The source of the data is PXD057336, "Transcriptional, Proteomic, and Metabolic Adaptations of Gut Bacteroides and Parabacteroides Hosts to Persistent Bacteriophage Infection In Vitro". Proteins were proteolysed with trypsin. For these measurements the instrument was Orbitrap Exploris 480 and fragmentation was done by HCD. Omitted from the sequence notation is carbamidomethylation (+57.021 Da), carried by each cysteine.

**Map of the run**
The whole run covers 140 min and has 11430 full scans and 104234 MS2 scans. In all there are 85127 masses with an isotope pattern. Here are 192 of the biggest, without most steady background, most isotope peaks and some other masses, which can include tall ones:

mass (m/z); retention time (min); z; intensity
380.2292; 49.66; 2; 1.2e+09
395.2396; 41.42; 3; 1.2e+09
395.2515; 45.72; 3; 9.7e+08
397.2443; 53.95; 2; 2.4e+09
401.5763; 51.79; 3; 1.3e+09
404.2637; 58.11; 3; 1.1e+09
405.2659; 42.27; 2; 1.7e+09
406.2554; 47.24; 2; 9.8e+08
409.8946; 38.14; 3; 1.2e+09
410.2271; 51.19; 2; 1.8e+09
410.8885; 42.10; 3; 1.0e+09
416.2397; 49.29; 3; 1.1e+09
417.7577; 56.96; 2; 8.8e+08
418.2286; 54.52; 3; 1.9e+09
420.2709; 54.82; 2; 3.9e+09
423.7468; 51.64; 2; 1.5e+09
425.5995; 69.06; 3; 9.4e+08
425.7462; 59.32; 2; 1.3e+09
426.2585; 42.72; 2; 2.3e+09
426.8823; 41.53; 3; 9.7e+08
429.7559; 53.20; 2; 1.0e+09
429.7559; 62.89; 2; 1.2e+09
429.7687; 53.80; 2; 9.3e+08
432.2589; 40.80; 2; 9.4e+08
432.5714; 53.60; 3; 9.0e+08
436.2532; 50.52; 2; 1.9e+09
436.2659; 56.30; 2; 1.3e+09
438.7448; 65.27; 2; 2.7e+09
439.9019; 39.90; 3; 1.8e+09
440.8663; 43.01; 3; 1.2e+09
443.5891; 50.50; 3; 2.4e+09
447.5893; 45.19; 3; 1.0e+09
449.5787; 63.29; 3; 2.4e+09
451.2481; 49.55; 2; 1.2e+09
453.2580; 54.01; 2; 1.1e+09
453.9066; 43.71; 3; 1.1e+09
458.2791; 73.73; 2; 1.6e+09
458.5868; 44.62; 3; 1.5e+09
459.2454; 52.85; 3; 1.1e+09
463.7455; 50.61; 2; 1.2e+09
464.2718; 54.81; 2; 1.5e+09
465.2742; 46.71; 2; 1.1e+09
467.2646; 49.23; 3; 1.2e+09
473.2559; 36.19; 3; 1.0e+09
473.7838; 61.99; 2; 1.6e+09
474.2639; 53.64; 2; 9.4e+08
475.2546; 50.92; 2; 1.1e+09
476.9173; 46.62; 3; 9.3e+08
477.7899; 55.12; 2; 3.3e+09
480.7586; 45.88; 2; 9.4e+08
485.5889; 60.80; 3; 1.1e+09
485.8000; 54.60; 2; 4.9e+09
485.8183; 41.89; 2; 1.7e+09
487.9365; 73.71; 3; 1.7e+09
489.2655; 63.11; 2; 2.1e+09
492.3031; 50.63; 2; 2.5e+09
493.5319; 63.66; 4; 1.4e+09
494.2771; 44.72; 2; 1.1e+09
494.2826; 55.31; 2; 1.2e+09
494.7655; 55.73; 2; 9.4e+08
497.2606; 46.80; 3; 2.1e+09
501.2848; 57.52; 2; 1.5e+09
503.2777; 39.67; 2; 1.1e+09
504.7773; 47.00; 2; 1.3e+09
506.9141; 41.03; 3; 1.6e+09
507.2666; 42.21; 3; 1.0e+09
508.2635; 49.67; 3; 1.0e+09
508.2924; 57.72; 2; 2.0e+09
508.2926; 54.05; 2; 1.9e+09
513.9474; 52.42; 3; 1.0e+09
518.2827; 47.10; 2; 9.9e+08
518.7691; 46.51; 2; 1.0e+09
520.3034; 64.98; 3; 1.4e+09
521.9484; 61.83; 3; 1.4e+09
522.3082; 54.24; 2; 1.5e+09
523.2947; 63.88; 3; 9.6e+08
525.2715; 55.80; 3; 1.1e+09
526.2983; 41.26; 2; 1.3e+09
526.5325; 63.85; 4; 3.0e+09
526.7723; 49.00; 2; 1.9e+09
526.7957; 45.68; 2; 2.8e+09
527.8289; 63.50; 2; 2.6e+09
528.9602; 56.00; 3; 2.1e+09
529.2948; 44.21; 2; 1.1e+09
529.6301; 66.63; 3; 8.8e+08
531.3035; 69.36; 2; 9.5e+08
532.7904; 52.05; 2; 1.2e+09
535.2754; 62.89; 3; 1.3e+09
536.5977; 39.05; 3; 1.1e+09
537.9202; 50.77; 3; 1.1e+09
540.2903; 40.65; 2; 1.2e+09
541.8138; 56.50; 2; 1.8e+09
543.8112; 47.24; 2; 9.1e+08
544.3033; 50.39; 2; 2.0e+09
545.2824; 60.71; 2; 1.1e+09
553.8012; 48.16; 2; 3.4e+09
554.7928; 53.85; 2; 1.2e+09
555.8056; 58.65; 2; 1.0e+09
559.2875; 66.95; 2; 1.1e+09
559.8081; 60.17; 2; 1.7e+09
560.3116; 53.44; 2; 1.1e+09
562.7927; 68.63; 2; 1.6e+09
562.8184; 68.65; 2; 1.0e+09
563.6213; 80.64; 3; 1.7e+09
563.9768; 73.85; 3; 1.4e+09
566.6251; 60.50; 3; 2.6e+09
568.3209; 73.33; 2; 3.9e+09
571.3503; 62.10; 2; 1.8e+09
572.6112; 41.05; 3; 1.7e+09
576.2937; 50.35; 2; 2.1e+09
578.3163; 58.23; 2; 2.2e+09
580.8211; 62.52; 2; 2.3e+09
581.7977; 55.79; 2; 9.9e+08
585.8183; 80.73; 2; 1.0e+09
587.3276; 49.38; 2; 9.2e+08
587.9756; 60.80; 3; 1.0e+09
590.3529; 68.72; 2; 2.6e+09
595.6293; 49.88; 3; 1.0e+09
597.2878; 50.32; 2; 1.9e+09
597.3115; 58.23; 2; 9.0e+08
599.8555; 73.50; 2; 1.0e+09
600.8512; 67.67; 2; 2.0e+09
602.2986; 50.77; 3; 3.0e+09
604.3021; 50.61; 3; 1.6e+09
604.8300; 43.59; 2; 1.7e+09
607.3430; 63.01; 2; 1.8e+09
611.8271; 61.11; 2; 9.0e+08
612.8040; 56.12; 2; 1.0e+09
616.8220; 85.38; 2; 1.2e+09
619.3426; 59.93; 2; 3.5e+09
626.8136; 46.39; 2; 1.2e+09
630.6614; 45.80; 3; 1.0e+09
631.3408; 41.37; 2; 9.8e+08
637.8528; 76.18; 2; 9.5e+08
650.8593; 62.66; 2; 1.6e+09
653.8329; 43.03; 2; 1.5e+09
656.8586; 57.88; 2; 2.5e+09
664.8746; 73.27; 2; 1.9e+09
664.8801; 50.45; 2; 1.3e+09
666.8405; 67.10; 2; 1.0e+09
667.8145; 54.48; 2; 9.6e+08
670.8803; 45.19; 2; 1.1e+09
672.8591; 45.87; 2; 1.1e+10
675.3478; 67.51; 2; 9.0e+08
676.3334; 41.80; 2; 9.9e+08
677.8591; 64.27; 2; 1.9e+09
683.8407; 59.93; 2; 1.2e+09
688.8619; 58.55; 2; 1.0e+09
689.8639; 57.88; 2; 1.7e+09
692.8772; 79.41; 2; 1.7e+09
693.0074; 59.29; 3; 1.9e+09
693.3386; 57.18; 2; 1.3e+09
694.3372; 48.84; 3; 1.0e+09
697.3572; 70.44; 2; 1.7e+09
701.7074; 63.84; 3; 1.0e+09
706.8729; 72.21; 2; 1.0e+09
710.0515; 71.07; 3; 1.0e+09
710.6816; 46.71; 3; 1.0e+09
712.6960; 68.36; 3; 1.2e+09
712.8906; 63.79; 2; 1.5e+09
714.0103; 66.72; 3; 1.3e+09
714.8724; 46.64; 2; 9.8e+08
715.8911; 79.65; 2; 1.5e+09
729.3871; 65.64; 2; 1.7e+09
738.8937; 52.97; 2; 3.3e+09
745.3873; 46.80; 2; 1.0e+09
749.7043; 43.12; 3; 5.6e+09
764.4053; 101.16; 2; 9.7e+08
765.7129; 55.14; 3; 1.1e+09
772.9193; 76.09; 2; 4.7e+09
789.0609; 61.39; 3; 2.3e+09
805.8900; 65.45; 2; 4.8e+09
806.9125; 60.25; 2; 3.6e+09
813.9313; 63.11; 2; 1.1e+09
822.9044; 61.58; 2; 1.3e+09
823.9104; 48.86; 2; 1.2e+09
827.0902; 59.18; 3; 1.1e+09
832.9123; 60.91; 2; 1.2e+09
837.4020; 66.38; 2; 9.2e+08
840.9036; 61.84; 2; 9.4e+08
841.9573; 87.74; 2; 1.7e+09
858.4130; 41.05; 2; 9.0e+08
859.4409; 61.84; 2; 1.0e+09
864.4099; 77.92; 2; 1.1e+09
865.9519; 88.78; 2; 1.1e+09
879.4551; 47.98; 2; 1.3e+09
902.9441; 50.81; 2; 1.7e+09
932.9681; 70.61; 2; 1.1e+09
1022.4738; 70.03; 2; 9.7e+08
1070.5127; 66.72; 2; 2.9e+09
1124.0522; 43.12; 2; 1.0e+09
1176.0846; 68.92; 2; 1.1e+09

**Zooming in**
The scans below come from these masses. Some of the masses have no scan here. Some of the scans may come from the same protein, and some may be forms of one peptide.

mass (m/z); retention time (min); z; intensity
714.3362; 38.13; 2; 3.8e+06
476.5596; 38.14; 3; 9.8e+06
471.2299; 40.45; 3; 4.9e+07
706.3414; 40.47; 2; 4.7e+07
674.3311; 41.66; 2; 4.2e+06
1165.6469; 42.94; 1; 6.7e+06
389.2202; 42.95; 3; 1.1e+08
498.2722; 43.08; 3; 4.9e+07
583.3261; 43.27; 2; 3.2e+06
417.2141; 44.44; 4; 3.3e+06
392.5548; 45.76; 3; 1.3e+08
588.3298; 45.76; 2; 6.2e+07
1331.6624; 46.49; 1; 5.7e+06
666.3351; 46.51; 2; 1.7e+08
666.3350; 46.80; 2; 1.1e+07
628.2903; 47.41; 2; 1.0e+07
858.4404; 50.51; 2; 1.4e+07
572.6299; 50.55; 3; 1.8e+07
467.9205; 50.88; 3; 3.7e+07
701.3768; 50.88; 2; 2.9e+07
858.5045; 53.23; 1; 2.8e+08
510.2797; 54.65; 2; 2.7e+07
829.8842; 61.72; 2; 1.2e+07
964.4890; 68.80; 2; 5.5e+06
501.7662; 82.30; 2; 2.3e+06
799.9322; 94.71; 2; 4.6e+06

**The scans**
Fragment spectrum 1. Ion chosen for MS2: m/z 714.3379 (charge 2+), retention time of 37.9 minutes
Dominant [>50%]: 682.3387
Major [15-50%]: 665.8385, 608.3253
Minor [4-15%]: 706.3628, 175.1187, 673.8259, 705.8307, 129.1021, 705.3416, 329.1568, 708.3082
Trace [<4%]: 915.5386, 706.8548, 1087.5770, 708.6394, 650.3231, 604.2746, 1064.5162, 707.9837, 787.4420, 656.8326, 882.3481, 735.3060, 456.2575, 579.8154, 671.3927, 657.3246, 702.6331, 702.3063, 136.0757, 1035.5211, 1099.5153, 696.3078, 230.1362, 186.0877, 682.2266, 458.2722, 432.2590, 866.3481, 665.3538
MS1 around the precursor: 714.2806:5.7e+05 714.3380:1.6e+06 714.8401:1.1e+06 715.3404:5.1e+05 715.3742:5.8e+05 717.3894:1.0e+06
Peak labels:
m/z 136.0757: Y immonium
m/z 175.1187: y1+
m/z 329.1568: b3+
m/z 650.3231: y6-CH4SO+
m/z 682.3387: precursor-CH4SO++
m/z 696.3078: y6-H2O+
m/z 705.3416: precursor-H2O++
m/z 705.8307: precursor-NH3++
m/z 1035.5211: y10-CH4SO+
m/z 1099.5153: y10+
Top hit: RGDIGNTSAM(+15.99)YAR
Certainty: toss-up, 60%
Close rivals: none close

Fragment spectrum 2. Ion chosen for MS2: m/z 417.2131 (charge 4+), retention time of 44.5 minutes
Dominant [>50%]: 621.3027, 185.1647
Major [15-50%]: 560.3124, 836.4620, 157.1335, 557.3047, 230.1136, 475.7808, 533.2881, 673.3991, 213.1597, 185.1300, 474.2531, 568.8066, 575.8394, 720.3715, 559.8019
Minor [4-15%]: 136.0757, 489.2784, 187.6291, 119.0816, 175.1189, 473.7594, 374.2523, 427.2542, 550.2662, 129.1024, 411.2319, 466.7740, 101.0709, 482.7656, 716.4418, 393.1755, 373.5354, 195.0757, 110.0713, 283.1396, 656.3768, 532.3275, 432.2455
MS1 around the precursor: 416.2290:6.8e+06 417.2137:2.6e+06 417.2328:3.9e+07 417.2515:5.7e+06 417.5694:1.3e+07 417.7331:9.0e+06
Peak labels:
m/z 101.0709: Q immonium
m/z 136.0757: Y immonium
m/z 175.1189: y1+
m/z 187.6291: y3++
m/z 374.2523: y3+
m/z 489.2784: y4+
m/z 560.3124: y5+
m/z 656.3768: y6-NH3+
m/z 673.3991: y6+
Top hit: DNYPDQFIIADAKR
Certainty: very likely, 90%
Close rivals: none close

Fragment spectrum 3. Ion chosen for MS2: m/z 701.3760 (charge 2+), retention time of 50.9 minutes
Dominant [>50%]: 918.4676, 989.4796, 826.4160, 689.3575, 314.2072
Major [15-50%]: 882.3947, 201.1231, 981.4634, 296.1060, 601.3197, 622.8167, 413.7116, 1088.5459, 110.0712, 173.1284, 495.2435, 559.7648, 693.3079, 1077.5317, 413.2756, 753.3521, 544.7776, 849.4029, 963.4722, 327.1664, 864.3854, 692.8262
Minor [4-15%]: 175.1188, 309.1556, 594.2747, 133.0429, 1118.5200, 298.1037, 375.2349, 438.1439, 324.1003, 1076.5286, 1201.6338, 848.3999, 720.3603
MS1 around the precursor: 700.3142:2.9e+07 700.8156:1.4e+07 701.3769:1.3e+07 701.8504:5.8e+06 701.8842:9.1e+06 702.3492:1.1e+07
Peak labels:
m/z 110.0712: H immonium
m/z 173.1284: a2+
m/z 175.1188: y1+
m/z 201.1231: b2+
m/z 314.2072: b3+
m/z 375.2349: y3+
m/z 413.2756: b4+
m/z 413.7116: y8++
m/z 495.2435: y9++
m/z 544.7776: y10++
m/z 601.3197: y11++
m/z 689.3575: y7+
m/z 826.4160: y8+
m/z 989.4796: y9+
m/z 1088.5459: y10+
m/z 1201.6338: y11+
Top hit: SILVYHGAADTVR
Certainty: near certain, 99%
Close rivals: none close

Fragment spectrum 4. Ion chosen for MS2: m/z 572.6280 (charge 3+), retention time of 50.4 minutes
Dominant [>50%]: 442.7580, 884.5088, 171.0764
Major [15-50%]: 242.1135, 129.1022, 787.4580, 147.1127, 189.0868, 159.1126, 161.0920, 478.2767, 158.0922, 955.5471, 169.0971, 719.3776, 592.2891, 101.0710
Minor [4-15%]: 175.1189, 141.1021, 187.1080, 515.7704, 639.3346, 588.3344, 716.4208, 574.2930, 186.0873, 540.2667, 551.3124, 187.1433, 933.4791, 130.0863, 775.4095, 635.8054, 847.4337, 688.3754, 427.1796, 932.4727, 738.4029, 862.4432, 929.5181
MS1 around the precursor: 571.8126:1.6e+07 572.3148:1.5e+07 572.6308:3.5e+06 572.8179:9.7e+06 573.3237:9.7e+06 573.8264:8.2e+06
Peak labels:
m/z 101.0710: Q immonium
m/z 129.1022: y1-H2O+
m/z 130.0863: y1-NH3+
m/z 147.1127: y1+
m/z 158.0922: a2+
m/z 186.0873: b2+
m/z 588.3344: y5+
m/z 719.3776: y6+
m/z 847.4337: y7+
Top hit: NAAKEVQQQMAEQLK
Certainty: very likely, 90%
Close rivals: none close
Likely interfering peptide: TSAPAEEIVVK [z=2] - b2+ 189.0868, y6+ 716.4208, y7+ 787.4580, y8+ 884.5088, y9+ 955.5471

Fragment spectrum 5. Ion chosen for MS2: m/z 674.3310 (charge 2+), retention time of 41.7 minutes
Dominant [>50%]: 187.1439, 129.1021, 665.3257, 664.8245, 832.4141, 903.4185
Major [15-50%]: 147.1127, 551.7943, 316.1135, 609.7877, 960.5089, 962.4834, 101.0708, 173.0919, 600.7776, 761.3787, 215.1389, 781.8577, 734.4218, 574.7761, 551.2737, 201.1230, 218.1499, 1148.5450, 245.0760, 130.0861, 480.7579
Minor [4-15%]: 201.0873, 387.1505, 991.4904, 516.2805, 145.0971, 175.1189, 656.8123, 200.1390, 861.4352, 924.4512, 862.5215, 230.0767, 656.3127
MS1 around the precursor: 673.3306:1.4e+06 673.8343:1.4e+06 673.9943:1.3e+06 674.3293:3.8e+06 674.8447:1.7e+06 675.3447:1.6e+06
Peak labels:
m/z 101.0708: Q immonium
m/z 129.1021: y1-H2O+
m/z 130.0861: y1-NH3+
m/z 147.1127: y1+
m/z 201.1230: a2+
m/z 551.2737: y9-H2O++
m/z 665.3257: precursor-H2O++
m/z 991.4904: y8+
Top hit: EVQQQM(+15.99)AEQLK
Certainty: toss-up, 60%
Close rivals: none close

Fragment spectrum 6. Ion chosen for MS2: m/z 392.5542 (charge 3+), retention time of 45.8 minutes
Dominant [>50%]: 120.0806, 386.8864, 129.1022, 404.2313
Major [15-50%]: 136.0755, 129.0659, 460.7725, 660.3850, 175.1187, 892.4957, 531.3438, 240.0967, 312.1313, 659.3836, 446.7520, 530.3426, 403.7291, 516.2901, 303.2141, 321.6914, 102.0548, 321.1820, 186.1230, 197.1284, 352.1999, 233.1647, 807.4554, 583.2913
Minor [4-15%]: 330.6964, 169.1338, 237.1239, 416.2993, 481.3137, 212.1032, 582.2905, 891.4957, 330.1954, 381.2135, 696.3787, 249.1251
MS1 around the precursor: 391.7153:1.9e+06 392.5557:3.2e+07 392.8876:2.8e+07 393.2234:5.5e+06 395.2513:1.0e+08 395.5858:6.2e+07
Peak labels:
m/z 102.0548: E immonium
m/z 120.0806: F immonium
m/z 175.1187: y1+
m/z 240.0967: b2-NH3+
m/z 303.2141: y2+
m/z 330.1954: y5++
m/z 352.1999: b3-H2O+
m/z 403.7291: y6++
m/z 416.2993: y3+
m/z 530.3426: y4+
m/z 659.3836: y5+
Top hit: QQLFENIKR
Certainty: near certain, 99%
Close rivals: none close

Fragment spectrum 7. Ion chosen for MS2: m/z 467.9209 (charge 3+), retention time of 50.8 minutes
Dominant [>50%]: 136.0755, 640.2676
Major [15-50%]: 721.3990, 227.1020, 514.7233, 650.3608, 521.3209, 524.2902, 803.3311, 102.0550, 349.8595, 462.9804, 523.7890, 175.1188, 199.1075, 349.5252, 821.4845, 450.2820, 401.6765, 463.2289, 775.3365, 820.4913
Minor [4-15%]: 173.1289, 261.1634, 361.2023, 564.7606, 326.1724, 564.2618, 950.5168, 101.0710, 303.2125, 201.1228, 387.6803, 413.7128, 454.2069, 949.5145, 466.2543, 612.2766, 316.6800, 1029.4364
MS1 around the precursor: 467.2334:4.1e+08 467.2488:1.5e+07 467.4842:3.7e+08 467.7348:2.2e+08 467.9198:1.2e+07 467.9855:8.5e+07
The same neutral mass as scan 3, in a different charge state and at about the same time. Shared peaks include scan 3's b2+, y1+ and y8++.
Peak labels:
m/z 136.0755: Y immonium
m/z 173.1289: a2+
m/z 175.1188: y1+
m/z 201.1228: b2+
m/z 413.7128: y8++
Top hit: SILVYHGAADTVR
Certainty: very likely, 90%
Close rivals: none close
Likely interfering peptide: QADREGYPEVAEAFKR [z=4] - y2+ 303.2125, y3+ 450.2820, y4+ 521.3209, y5+ 650.3608, y6+ 721.3990, y8+ 949.5145

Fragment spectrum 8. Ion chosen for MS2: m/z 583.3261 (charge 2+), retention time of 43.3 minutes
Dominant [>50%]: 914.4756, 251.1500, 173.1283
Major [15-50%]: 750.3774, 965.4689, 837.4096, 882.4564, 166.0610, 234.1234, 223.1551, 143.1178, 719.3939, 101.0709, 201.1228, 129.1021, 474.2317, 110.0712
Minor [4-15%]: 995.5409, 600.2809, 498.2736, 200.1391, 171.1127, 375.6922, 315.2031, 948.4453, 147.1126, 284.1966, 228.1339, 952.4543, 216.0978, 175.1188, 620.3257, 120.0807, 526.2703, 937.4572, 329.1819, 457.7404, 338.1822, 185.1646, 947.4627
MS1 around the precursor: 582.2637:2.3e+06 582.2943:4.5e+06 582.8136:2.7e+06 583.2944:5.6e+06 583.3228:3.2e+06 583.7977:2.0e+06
Peak labels:
m/z 129.1021: y1-H2O+
m/z 143.1178: a2+
m/z 147.1126: y1+
m/z 171.1127: b2+
m/z 284.1966: b3+
m/z 498.2736: y8++
m/z 620.3257: y5+
m/z 719.3939: y6+
m/z 882.4564: y7+
m/z 995.5409: y8+
Top hit: GIIYVDKTEK
Certainty: near certain, 99%
Close rivals: none close
Likely interfering peptide: TVQSPSVEYR [z=2] - y1+ 175.1188, b2+ 201.1228, b3+ 329.1819, y2+ 338.1822, y6+ 750.3774, y7+ 837.4096, y8+ 965.4689

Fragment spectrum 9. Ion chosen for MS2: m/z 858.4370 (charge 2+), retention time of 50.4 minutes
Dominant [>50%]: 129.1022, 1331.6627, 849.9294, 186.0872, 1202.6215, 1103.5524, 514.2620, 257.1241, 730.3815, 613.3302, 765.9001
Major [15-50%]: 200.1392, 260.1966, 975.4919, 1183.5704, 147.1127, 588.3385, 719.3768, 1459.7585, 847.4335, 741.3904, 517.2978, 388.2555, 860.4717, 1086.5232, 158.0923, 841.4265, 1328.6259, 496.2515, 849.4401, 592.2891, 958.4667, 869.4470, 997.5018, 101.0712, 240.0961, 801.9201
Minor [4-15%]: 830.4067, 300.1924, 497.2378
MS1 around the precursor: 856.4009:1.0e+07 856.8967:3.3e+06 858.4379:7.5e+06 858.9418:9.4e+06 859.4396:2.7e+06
The same neutral mass as scan 4, in a different charge state and at about the same time. Shared peaks include that scan's b2+, y1+, y5+, y6+ and y7+.
Peak labels:
m/z 101.0712: Q immonium
m/z 129.1022: y1-H2O+
m/z 147.1127: y1+
m/z 158.0923: a2+
m/z 186.0872: b2+
m/z 200.1392: int. AK
m/z 240.0961: b3-NH3+
m/z 257.1241: b3+
m/z 260.1966: y2+
m/z 388.2555: y3+
m/z 496.2515: b5-H2O+
m/z 497.2378: b5-NH3+
m/z 514.2620: b5+
m/z 517.2978: y4+
m/z 588.3385: y5+
m/z 613.3302: b6+
m/z 719.3768: y6+
m/z 730.3815: y12++
m/z 741.3904: b7+
m/z 765.9001: y13++
m/z 830.4067: y7-NH3+
m/z 847.4335: y7+
m/z 849.4401: precursor-H2O++
m/z 849.9294: precursor-NH3++
m/z 869.4470: b8+
m/z 958.4667: y8-NH3+
m/z 975.4919: y8+
m/z 997.5018: b9+
m/z 1086.5232: y9-NH3+
m/z 1103.5524: y9+
m/z 1202.6215: y10+
m/z 1328.6259: b12+
m/z 1331.6627: y11+
m/z 1459.7585: y12+
Top hit: NAAKEVQQQMAEQLK
Certainty: near certain, 99%
Close rivals: none close

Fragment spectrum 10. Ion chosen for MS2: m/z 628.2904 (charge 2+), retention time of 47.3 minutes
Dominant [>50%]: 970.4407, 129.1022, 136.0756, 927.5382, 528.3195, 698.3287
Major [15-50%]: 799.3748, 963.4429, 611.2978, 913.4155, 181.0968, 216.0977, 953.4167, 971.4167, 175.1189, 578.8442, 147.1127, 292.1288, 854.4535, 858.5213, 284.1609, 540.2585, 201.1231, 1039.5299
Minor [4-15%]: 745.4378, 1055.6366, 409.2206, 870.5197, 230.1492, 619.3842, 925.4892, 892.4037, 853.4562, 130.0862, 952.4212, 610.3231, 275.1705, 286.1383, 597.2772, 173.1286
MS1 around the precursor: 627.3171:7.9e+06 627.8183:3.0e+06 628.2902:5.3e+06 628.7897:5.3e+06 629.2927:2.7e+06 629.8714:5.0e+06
Peak labels:
m/z 136.0756: Y immonium
m/z 175.1189: y1+
m/z 216.0977: int. NT
m/z 286.1383: b3+
m/z 409.2206: y3+
m/z 540.2585: y4+
m/z 611.2978: y5+
m/z 698.3287: y6+
m/z 799.3748: y7+
m/z 913.4155: y8+
m/z 952.4212: y9-H2O+
m/z 953.4167: y9-NH3+
m/z 970.4407: y9+
Top hit: GDIGNTSAMYAR
Certainty: near certain, 99%
Close rivals: none close

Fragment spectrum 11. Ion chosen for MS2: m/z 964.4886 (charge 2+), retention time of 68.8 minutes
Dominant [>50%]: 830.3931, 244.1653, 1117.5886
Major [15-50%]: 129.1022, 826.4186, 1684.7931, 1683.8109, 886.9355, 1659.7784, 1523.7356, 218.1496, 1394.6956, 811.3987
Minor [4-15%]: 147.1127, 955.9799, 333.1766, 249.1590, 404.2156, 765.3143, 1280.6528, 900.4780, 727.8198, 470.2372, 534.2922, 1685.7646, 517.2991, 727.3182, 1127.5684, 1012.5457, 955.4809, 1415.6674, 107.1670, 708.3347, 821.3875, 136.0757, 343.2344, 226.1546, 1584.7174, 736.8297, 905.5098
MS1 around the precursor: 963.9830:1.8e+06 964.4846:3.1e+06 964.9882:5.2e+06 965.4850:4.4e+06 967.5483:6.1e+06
Peak labels:
m/z 129.1022: y1-H2O+
m/z 136.0757: Y immonium
m/z 147.1127: y1+
m/z 218.1496: y2+
m/z 249.1590: a2+
m/z 333.1766: y3+
m/z 404.2156: y4+
m/z 517.2991: y5+
m/z 534.2922: b4+
m/z 811.3987: b6+
m/z 826.4186: y14++
m/z 905.5098: y8+
m/z 955.4809: precursor-H2O++
m/z 955.9799: precursor-NH3++
m/z 1117.5886: y10+
m/z 1280.6528: y11+
m/z 1394.6956: y12+
m/z 1523.7356: y13+
Top hit: YIKENYPDQFIIADAK
Certainty: very likely, 90%
Close rivals: none close
Likely interfering peptide: GVLPFCQDTGTAIVHGEK [z=2] - y4+ 470.2372, y10+ 1012.5457, y11+ 1127.5684, y13+ 1415.6674, y15+ 1659.7784

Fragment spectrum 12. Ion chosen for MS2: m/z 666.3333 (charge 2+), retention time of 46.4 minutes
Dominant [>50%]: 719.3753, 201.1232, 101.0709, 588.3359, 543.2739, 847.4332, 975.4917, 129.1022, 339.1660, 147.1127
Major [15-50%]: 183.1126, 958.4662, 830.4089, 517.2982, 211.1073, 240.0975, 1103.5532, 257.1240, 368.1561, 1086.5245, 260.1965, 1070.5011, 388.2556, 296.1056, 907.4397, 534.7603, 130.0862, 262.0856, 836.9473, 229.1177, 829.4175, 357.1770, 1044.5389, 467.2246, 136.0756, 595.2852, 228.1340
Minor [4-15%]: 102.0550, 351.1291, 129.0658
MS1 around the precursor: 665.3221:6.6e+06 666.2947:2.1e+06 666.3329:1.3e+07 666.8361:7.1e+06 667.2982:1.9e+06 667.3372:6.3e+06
Against scan 9, this peptide measures about 384.21 Da lighter. Recurring here: that scan's y2+, y3+, y4+, y5+, y6+, y7+, y8+ and y9+. Moved by the same mass: that scan's b6+ to 229.1177 (b2+ here), b7+ to 357.1770 (b3+ here).
Peak labels:
m/z 101.0709: Q immonium
m/z 102.0550: a1+
m/z 129.1022: y1-H2O+
m/z 130.0862: y1-NH3+
m/z 147.1127: y1+
m/z 201.1232: a2+
m/z 211.1073: b2-H2O+
m/z 228.1340: int. VQ
m/z 229.1177: b2+
m/z 257.1240: int. QQ
m/z 260.1965: y2+
m/z 339.1660: b3-H2O+
m/z 357.1770: b3+
m/z 388.2556: y3+
m/z 467.2246: b4-H2O+
m/z 517.2982: y4+
m/z 543.2739: y9-H2O++
m/z 588.3359: y5+
m/z 595.2852: b5-H2O+
m/z 719.3753: y6+
m/z 829.4175: y7-H2O+
m/z 830.4089: y7-NH3+
m/z 847.4332: y7+
m/z 958.4662: y8-NH3+
m/z 975.4917: y8+
m/z 1086.5245: y9-NH3+
m/z 1103.5532: y9+
Top hit: EVQQQMAEQLK
Certainty: near certain, 99%
Close rivals: none close

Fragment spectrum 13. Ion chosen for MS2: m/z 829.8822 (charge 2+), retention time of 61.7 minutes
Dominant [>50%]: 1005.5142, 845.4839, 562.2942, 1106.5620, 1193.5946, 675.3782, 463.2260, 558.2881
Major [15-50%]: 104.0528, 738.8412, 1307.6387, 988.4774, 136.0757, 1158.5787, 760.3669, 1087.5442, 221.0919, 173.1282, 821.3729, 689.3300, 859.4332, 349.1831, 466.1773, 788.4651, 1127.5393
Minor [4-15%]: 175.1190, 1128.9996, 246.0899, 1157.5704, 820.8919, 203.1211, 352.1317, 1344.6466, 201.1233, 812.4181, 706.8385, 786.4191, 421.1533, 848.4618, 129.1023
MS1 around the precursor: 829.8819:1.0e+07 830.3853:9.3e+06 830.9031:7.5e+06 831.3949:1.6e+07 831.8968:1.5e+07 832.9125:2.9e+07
Peak labels:
m/z 104.0528: M immonium
m/z 136.0757: Y immonium
m/z 175.1190: y1+
m/z 221.0919: b2+
m/z 246.0899: int. MN
m/z 349.1831: y3+
m/z 352.1317: b3+
m/z 463.2260: y4+
m/z 466.1773: b4+
m/z 562.2942: y5+
m/z 675.3782: y6+
m/z 788.4651: y7+
m/z 821.3729: precursor-NH3++
m/z 845.4839: y8+
m/z 1005.5142: y9+
m/z 1106.5620: y10+
m/z 1193.5946: y11+
m/z 1307.6387: y12+
Top hit: YGMNSTCGLIVNSSR
Certainty: near certain, 99%
Close rivals: none close

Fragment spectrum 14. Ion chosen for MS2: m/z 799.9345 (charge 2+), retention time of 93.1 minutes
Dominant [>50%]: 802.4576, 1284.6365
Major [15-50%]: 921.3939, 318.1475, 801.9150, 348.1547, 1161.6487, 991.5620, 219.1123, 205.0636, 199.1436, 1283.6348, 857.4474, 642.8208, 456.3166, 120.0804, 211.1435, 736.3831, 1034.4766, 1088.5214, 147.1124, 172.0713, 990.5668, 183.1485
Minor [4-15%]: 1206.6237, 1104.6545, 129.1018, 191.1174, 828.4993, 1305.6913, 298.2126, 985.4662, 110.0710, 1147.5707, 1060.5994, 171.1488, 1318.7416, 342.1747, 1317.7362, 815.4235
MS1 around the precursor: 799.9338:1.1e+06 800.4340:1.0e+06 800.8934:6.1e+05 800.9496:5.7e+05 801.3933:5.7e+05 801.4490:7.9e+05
Peak labels: none made
Top hit: unidentified

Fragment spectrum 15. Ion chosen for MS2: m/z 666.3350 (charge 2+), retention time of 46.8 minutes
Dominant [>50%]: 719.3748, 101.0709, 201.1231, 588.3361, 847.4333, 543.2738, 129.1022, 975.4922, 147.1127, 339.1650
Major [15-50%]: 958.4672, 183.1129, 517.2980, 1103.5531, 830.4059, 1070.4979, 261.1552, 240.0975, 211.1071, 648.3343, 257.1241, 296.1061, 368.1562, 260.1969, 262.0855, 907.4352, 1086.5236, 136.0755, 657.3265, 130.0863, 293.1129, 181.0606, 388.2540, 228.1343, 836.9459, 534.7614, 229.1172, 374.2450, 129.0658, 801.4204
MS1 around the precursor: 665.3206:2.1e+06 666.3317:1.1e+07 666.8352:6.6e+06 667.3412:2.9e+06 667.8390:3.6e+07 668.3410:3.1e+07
Same precursor as scan 12 and at about the same time. The peaks in common include scan 12's y2+, y3+, y4+, y5+, y6+, y7+, y8+ and y9+.
Peak labels:
m/z 101.0709: Q immonium
m/z 129.1022: y1-H2O+
m/z 130.0863: y1-NH3+
m/z 147.1127: y1+
m/z 201.1231: a2+
m/z 211.1071: b2-H2O+
m/z 228.1343: int. VQ
m/z 229.1172: b2+
m/z 257.1241: int. QQ
m/z 260.1969: y2+
m/z 339.1650: b3-H2O+
m/z 388.2540: y3+
m/z 517.2980: y4+
m/z 543.2738: y9-H2O++
m/z 588.3361: y5+
m/z 657.3265: precursor-H2O++
m/z 719.3748: y6+
m/z 830.4059: y7-NH3+
m/z 847.4333: y7+
m/z 958.4672: y8-NH3+
m/z 975.4922: y8+
m/z 1086.5236: y9-NH3+
m/z 1103.5531: y9+
Top hit: EVQQQMAEQLK
Certainty: near certain, 99%
Close rivals: none close

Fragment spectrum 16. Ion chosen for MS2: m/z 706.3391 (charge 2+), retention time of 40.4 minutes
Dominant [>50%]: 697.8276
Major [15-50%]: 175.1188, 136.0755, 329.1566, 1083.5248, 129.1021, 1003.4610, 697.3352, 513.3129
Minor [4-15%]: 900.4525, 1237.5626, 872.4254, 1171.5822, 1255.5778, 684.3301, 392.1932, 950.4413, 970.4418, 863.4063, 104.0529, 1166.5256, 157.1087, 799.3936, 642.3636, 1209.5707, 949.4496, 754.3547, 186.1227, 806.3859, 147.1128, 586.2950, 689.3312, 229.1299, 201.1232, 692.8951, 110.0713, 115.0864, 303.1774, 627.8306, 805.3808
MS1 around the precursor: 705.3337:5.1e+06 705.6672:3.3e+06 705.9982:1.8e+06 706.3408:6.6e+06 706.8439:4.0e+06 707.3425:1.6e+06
Peak labels:
m/z 104.0529: M immonium
m/z 136.0755: Y immonium
m/z 157.1087: y1-H2O+
m/z 175.1188: y1+
m/z 229.1299: y2-NH3+
m/z 329.1566: b3+
m/z 392.1932: y3-NH3+
m/z 697.3352: precursor-H2O++
m/z 697.8276: precursor-NH3++
m/z 872.4254: b9+
m/z 970.4418: y9+
m/z 1003.4610: b10+
m/z 1083.5248: y10+
m/z 1166.5256: b11+
m/z 1209.5707: a12+
m/z 1237.5626: b12+
m/z 1255.5778: y12+
Top hit: RGDIGNTSAMYAR
Certainty: near certain, 99%
Close rivals: none close

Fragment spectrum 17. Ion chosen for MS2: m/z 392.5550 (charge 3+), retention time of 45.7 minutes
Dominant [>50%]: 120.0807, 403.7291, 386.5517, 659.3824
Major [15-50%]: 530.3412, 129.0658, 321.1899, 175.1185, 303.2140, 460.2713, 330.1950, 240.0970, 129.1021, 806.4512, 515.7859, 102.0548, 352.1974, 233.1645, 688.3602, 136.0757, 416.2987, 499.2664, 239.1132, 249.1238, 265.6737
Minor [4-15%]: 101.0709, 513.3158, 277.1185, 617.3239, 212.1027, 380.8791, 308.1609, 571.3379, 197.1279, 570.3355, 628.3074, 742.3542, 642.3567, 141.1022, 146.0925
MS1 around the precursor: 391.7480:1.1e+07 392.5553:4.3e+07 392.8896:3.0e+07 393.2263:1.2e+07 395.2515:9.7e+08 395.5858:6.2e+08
The same precursor as scan 6 and at about the same time. The peaks in common include that scan's y1+, y2+, y3+, y4+, y5+, y5++ and y6++.
Peak labels:
m/z 101.0709: a1+
m/z 102.0548: E immonium
m/z 120.0807: F immonium
m/z 175.1185: y1+
m/z 239.1132: b2-H2O+
m/z 240.0970: b2-NH3+
m/z 249.1238: int. FE-CO
m/z 265.6737: y4++
m/z 277.1185: int. FE
m/z 303.2140: y2+
m/z 321.1899: y5-H2O++
m/z 330.1950: y5++
m/z 352.1974: b3-H2O+
m/z 386.5517: precursor-H2O+++
m/z 403.7291: y6++
m/z 416.2987: y3+
m/z 460.2713: y7++
m/z 499.2664: b4-H2O+
m/z 513.3158: y4-NH3+
m/z 515.7859: y8-NH3++
m/z 530.3412: y4+
m/z 628.3074: b5-H2O+
m/z 642.3567: y5-NH3+
m/z 659.3824: y5+
m/z 742.3542: b6-H2O+
m/z 806.4512: y6+
Top hit: QQLFENIKR
Certainty: near certain, 99%
Close rivals: none close

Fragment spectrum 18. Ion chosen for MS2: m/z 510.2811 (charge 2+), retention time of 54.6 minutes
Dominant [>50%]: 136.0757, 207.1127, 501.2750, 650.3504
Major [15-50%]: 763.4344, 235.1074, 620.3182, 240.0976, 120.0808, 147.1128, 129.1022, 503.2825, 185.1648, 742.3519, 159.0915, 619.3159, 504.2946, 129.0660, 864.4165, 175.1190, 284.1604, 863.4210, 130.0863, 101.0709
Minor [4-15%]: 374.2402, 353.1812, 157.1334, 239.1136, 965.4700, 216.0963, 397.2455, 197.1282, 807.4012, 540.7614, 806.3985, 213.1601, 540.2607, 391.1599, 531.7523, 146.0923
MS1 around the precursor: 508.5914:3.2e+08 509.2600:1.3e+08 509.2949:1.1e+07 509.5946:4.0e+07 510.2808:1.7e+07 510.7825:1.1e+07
Against scan 17, this peptide measures about 156.10 Da lighter. Shifted by that mass: that scan's y2+ to 147.1128 (y1+ here), y4+ to 374.2402 (y3+ here), y5+ to 503.2825 (y4+ here), y6+ to 650.3504 (y5+ here).
Peak labels:
m/z 101.0709: a1+
m/z 120.0808: F immonium
m/z 129.1022: y1-H2O+
m/z 130.0863: y1-NH3+
m/z 147.1128: y1+
m/z 239.1136: b2-H2O+
m/z 240.0976: b2-NH3+
m/z 353.1812: b3-NH3+
m/z 374.2402: y3+
m/z 391.1599: int. FEN
m/z 501.2750: precursor-H2O++
m/z 503.2825: y4+
m/z 650.3504: y5+
m/z 742.3519: b6-H2O+
m/z 763.4344: y6+
Top hit: QQLFENIK
Certainty: near certain, 99%
Close rivals: none close

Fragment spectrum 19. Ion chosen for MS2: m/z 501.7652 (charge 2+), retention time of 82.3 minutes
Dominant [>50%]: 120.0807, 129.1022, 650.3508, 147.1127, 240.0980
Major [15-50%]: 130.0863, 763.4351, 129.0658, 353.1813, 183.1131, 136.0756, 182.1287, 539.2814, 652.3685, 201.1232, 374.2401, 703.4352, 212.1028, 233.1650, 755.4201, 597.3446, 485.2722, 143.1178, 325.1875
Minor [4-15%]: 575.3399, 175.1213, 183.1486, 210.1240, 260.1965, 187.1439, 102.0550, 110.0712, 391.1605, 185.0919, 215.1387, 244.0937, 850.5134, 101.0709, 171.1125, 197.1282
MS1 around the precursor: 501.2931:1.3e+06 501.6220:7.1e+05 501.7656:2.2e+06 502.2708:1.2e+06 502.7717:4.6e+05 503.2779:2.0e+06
Compared with scan 18, this peptide measures about 17.03 Da lighter. Recurring here: scan 18's y1+, y3+, y5+ and y6+.
Peak labels:
m/z 101.0709: Q immonium
m/z 102.0550: E immonium
m/z 120.0807: F immonium
m/z 129.1022: y1-H2O+
m/z 130.0863: y1-NH3+
m/z 147.1127: y1+
m/z 212.1028: a2+
m/z 240.0980: b2+
m/z 244.0937: int. EN
m/z 260.1965: y2+
m/z 325.1875: a3+
m/z 353.1813: b3+
m/z 374.2401: y3+
m/z 391.1605: int. FEN
m/z 485.2722: y4-H2O+
m/z 650.3508: y5+
m/z 763.4351: y6+
Top hit: (-17.03)-QQLFENIK
Certainty: near certain, 99%
Close rivals: none close

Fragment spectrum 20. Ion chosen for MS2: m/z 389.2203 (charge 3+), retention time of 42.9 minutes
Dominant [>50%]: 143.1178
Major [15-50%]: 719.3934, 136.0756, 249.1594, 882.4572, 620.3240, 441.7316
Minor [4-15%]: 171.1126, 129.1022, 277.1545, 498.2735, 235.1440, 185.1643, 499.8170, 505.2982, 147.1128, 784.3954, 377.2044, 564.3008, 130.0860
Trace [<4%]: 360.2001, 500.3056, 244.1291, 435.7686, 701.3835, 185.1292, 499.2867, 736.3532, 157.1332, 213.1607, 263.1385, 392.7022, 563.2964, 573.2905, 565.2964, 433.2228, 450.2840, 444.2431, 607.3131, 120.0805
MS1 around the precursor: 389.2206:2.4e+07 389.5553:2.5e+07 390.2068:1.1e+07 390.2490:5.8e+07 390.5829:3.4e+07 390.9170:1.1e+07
The same neutral mass as scan 8, at another charge and at about the same time. Recurring here: that scan's b2+, y1+, y5+, y6+, y7+ and y8++.
Peak labels:
m/z 129.1022: y1-H2O+
m/z 130.0860: y1-NH3+
m/z 136.0756: Y immonium
m/z 143.1178: a2+
m/z 147.1128: y1+
m/z 171.1126: b2+
m/z 235.1440: int. YV-CO
m/z 244.1291: int. DK
m/z 249.1594: int. IY-CO
m/z 263.1385: int. YV
m/z 277.1545: int. IY
m/z 360.2001: y6++
m/z 377.2044: y3+
m/z 433.2228: y7-NH3++
m/z 441.7316: y7++
m/z 444.2431: int. VDKT
m/z 498.2735: y8++
m/z 505.2982: y4+
m/z 620.3240: y5+
m/z 701.3835: y6-H2O+
m/z 719.3934: y6+
m/z 882.4572: y7+
Top hit: GIIYVDKTEK
Certainty: near certain, 99%
Close rivals: none close

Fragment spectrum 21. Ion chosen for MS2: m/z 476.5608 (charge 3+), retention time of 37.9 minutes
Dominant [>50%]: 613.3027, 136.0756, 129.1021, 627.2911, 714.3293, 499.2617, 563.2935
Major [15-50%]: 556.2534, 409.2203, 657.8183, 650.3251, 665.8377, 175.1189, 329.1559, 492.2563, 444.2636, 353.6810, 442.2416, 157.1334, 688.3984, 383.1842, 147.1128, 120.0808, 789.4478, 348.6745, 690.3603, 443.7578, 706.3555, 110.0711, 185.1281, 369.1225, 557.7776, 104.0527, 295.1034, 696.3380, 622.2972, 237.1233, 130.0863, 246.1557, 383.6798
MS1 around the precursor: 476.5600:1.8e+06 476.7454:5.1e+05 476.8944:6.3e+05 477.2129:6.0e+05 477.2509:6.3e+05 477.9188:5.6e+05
Peak labels:
m/z 104.0527: M immonium
m/z 136.0756: Y immonium
m/z 175.1189: y1+
m/z 246.1557: y2+
m/z 329.1559: b3+
m/z 348.6745: b7-H2O++
m/z 409.2203: y3+
m/z 442.2416: b4+
m/z 492.2563: y4-CH4SO+
m/z 499.2617: b5+
m/z 556.2534: y4+
m/z 563.2935: y5-CH4SO+
m/z 613.3027: b6+
m/z 627.2911: y5+
m/z 650.3251: y6-CH4SO+
m/z 696.3380: b7-H2O+
m/z 714.3293: y6+
Top hit: RGDIGNTSAM(+15.99)YAR
Certainty: near certain, 99%
Close rivals: none close

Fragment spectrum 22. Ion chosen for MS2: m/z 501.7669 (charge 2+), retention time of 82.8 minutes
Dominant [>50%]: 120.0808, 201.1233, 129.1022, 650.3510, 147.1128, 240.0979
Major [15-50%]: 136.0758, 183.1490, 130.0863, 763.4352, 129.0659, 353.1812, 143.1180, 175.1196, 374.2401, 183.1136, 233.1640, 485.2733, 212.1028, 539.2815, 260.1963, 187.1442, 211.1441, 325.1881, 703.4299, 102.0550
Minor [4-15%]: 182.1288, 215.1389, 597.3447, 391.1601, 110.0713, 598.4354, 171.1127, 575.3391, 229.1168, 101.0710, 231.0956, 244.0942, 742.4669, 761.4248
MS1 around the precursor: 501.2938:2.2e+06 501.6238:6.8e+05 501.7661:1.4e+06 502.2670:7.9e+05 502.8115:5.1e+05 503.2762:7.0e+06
The same precursor as scan 19 and at about the same time. Shared peaks include that scan's b2+, b3+, y1+, y2+, y3+, y5+ and y6+.
Peak labels:
m/z 101.0710: Q immonium
m/z 102.0550: E immonium
m/z 120.0808: F immonium
m/z 129.1022: y1-H2O+
m/z 130.0863: y1-NH3+
m/z 147.1128: y1+
m/z 212.1028: a2+
m/z 240.0979: b2+
m/z 244.0942: int. EN
m/z 260.1963: y2+
m/z 325.1881: a3+
m/z 353.1812: b3+
m/z 374.2401: y3+
m/z 391.1601: int. FEN
m/z 485.2733: y4-H2O+
m/z 650.3510: y5+
m/z 763.4352: y6+
Top hit: (-17.03)-QQLFENIK
Certainty: near certain, 99%
Close rivals: none close

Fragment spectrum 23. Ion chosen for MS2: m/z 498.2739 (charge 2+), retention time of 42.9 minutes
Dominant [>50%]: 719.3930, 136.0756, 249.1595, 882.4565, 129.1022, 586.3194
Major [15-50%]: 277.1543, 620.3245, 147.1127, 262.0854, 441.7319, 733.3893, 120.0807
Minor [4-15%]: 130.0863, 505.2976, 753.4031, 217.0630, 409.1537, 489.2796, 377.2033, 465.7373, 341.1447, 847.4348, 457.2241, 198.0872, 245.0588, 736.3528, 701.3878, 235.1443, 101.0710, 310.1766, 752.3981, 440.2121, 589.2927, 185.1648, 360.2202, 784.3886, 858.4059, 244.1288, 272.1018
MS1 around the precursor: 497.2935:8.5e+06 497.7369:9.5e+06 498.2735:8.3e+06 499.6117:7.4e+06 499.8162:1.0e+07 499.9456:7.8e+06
Relative to scan 8, the neutral mass is about 170.10 Da lighter. Recurring here: scan 8's y1+, y5+, y6+ and y7+.
Peak labels:
m/z 129.1022: y1-H2O+
m/z 130.0863: y1-NH3+
m/z 136.0756: Y immonium
m/z 147.1127: y1+
m/z 244.1288: int. DK
m/z 249.1595: a2+
m/z 277.1543: b2+
m/z 310.1766: b5++
m/z 377.2033: y3+
m/z 441.7319: y7++
m/z 505.2976: y4+
m/z 620.3245: y5+
m/z 701.3878: y6-H2O+
m/z 719.3930: y6+
m/z 882.4565: y7+
Top hit: IYVDKTEK
Certainty: near certain, 99%
Close rivals: none close

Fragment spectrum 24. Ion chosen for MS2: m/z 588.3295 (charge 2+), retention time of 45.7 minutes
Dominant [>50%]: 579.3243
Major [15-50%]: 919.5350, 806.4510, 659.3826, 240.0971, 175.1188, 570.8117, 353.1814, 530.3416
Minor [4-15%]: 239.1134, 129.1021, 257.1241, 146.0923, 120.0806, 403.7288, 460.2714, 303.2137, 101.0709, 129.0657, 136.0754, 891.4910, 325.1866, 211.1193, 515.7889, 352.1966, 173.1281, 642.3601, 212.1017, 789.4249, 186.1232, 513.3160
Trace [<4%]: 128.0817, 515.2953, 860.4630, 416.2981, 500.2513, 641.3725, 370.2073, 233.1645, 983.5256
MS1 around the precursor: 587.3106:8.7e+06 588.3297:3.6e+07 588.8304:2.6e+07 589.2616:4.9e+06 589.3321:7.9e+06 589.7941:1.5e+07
Same neutral mass as scan 17, at another charge and at about the same time. The peaks in common include scan 17's y1+, y2+, y3+, y4+, y5+, y6+, y6++ and y7++.
Peak labels:
m/z 101.0709: a1+
m/z 120.0806: F immonium
m/z 175.1188: y1+
m/z 239.1134: b2-H2O+
m/z 240.0971: b2-NH3+
m/z 257.1241: b2+
m/z 303.2137: y2+
m/z 352.1966: b3-H2O+
m/z 353.1814: b3-NH3+
m/z 370.2073: b3+
m/z 403.7288: y6++
m/z 416.2981: y3+
m/z 460.2714: y7++
m/z 500.2513: b4-NH3+
m/z 513.3160: y4-NH3+
m/z 515.2953: y8-H2O++
m/z 515.7889: y8-NH3++
m/z 530.3416: y4+
m/z 579.3243: precursor-H2O++
m/z 641.3725: y5-H2O+
m/z 642.3601: y5-NH3+
m/z 659.3826: y5+
m/z 789.4249: y6-NH3+
m/z 806.4510: y6+
m/z 919.5350: y7+
m/z 983.5256: b8-H2O+
Top hit: QQLFENIKR
Certainty: near certain, 99%
Close rivals: none close

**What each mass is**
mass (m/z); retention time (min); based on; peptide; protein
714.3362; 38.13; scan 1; RGDIGNTSAM(+15.99)YAR (uncertain); pyrF, if the peptide is right
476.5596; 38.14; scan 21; RGDIGNTSAM(+15.99)YAR; pyrF
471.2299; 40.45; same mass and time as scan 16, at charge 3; RGDIGNTSAMYAR; pyrF
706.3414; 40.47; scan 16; RGDIGNTSAMYAR; pyrF
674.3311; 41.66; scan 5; EVQQQM(+15.99)AEQLK (uncertain); a variant or close relative of pyrF, if the peptide is right
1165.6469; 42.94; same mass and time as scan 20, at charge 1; GIIYVDKTEK; pyrF
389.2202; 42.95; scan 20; GIIYVDKTEK; pyrF
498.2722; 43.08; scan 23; IYVDKTEK; pyrF
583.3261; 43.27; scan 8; GIIYVDKTEK; pyrF
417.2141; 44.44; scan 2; DNYPDQFIIADAKR; a variant or close relative of pyrF
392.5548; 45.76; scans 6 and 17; QQLFENIKR; pyrF
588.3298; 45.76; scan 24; QQLFENIKR; pyrF
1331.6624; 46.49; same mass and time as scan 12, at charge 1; EVQQQMAEQLK; a variant or close relative of pyrF
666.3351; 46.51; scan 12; EVQQQMAEQLK; a variant or close relative of pyrF
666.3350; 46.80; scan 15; EVQQQMAEQLK; a variant or close relative of pyrF
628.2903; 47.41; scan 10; GDIGNTSAMYAR; pyrF
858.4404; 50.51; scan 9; NAAKEVQQQMAEQLK; a variant or close relative of pyrF
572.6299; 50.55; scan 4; NAAKEVQQQMAEQLK; a variant or close relative of pyrF
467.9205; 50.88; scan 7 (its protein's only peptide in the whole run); SILVYHGAADTVR; DUF3990 domain-containing protein (A0A414KX36) (rests on one peptide)
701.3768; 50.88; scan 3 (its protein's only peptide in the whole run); SILVYHGAADTVR; DUF3990 domain-containing protein (A0A414KX36) (rests on one peptide)
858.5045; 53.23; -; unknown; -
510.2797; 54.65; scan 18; QQLFENIK; pyrF
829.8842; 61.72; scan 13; YGMNSTCGLIVNSSR; pyrF
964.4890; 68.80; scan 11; YIKENYPDQFIIADAK; pyrF
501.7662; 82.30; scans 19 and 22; (-17.03)-QQLFENIK; pyrF
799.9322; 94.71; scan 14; unknown; -

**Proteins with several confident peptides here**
- Scans 2, 4, 6, 8, 9, 10, 11, 12, 13, 15, 16, 17, 18, 19, 20, 21, 22, 23 and 24: 11 peptides of Orotidine 5'-phosphate decarboxylase (pyrF, Q8A012, Bacteroides thetaiotaomicron) or of its close relatives. Scans 1 and 5 may belong here too.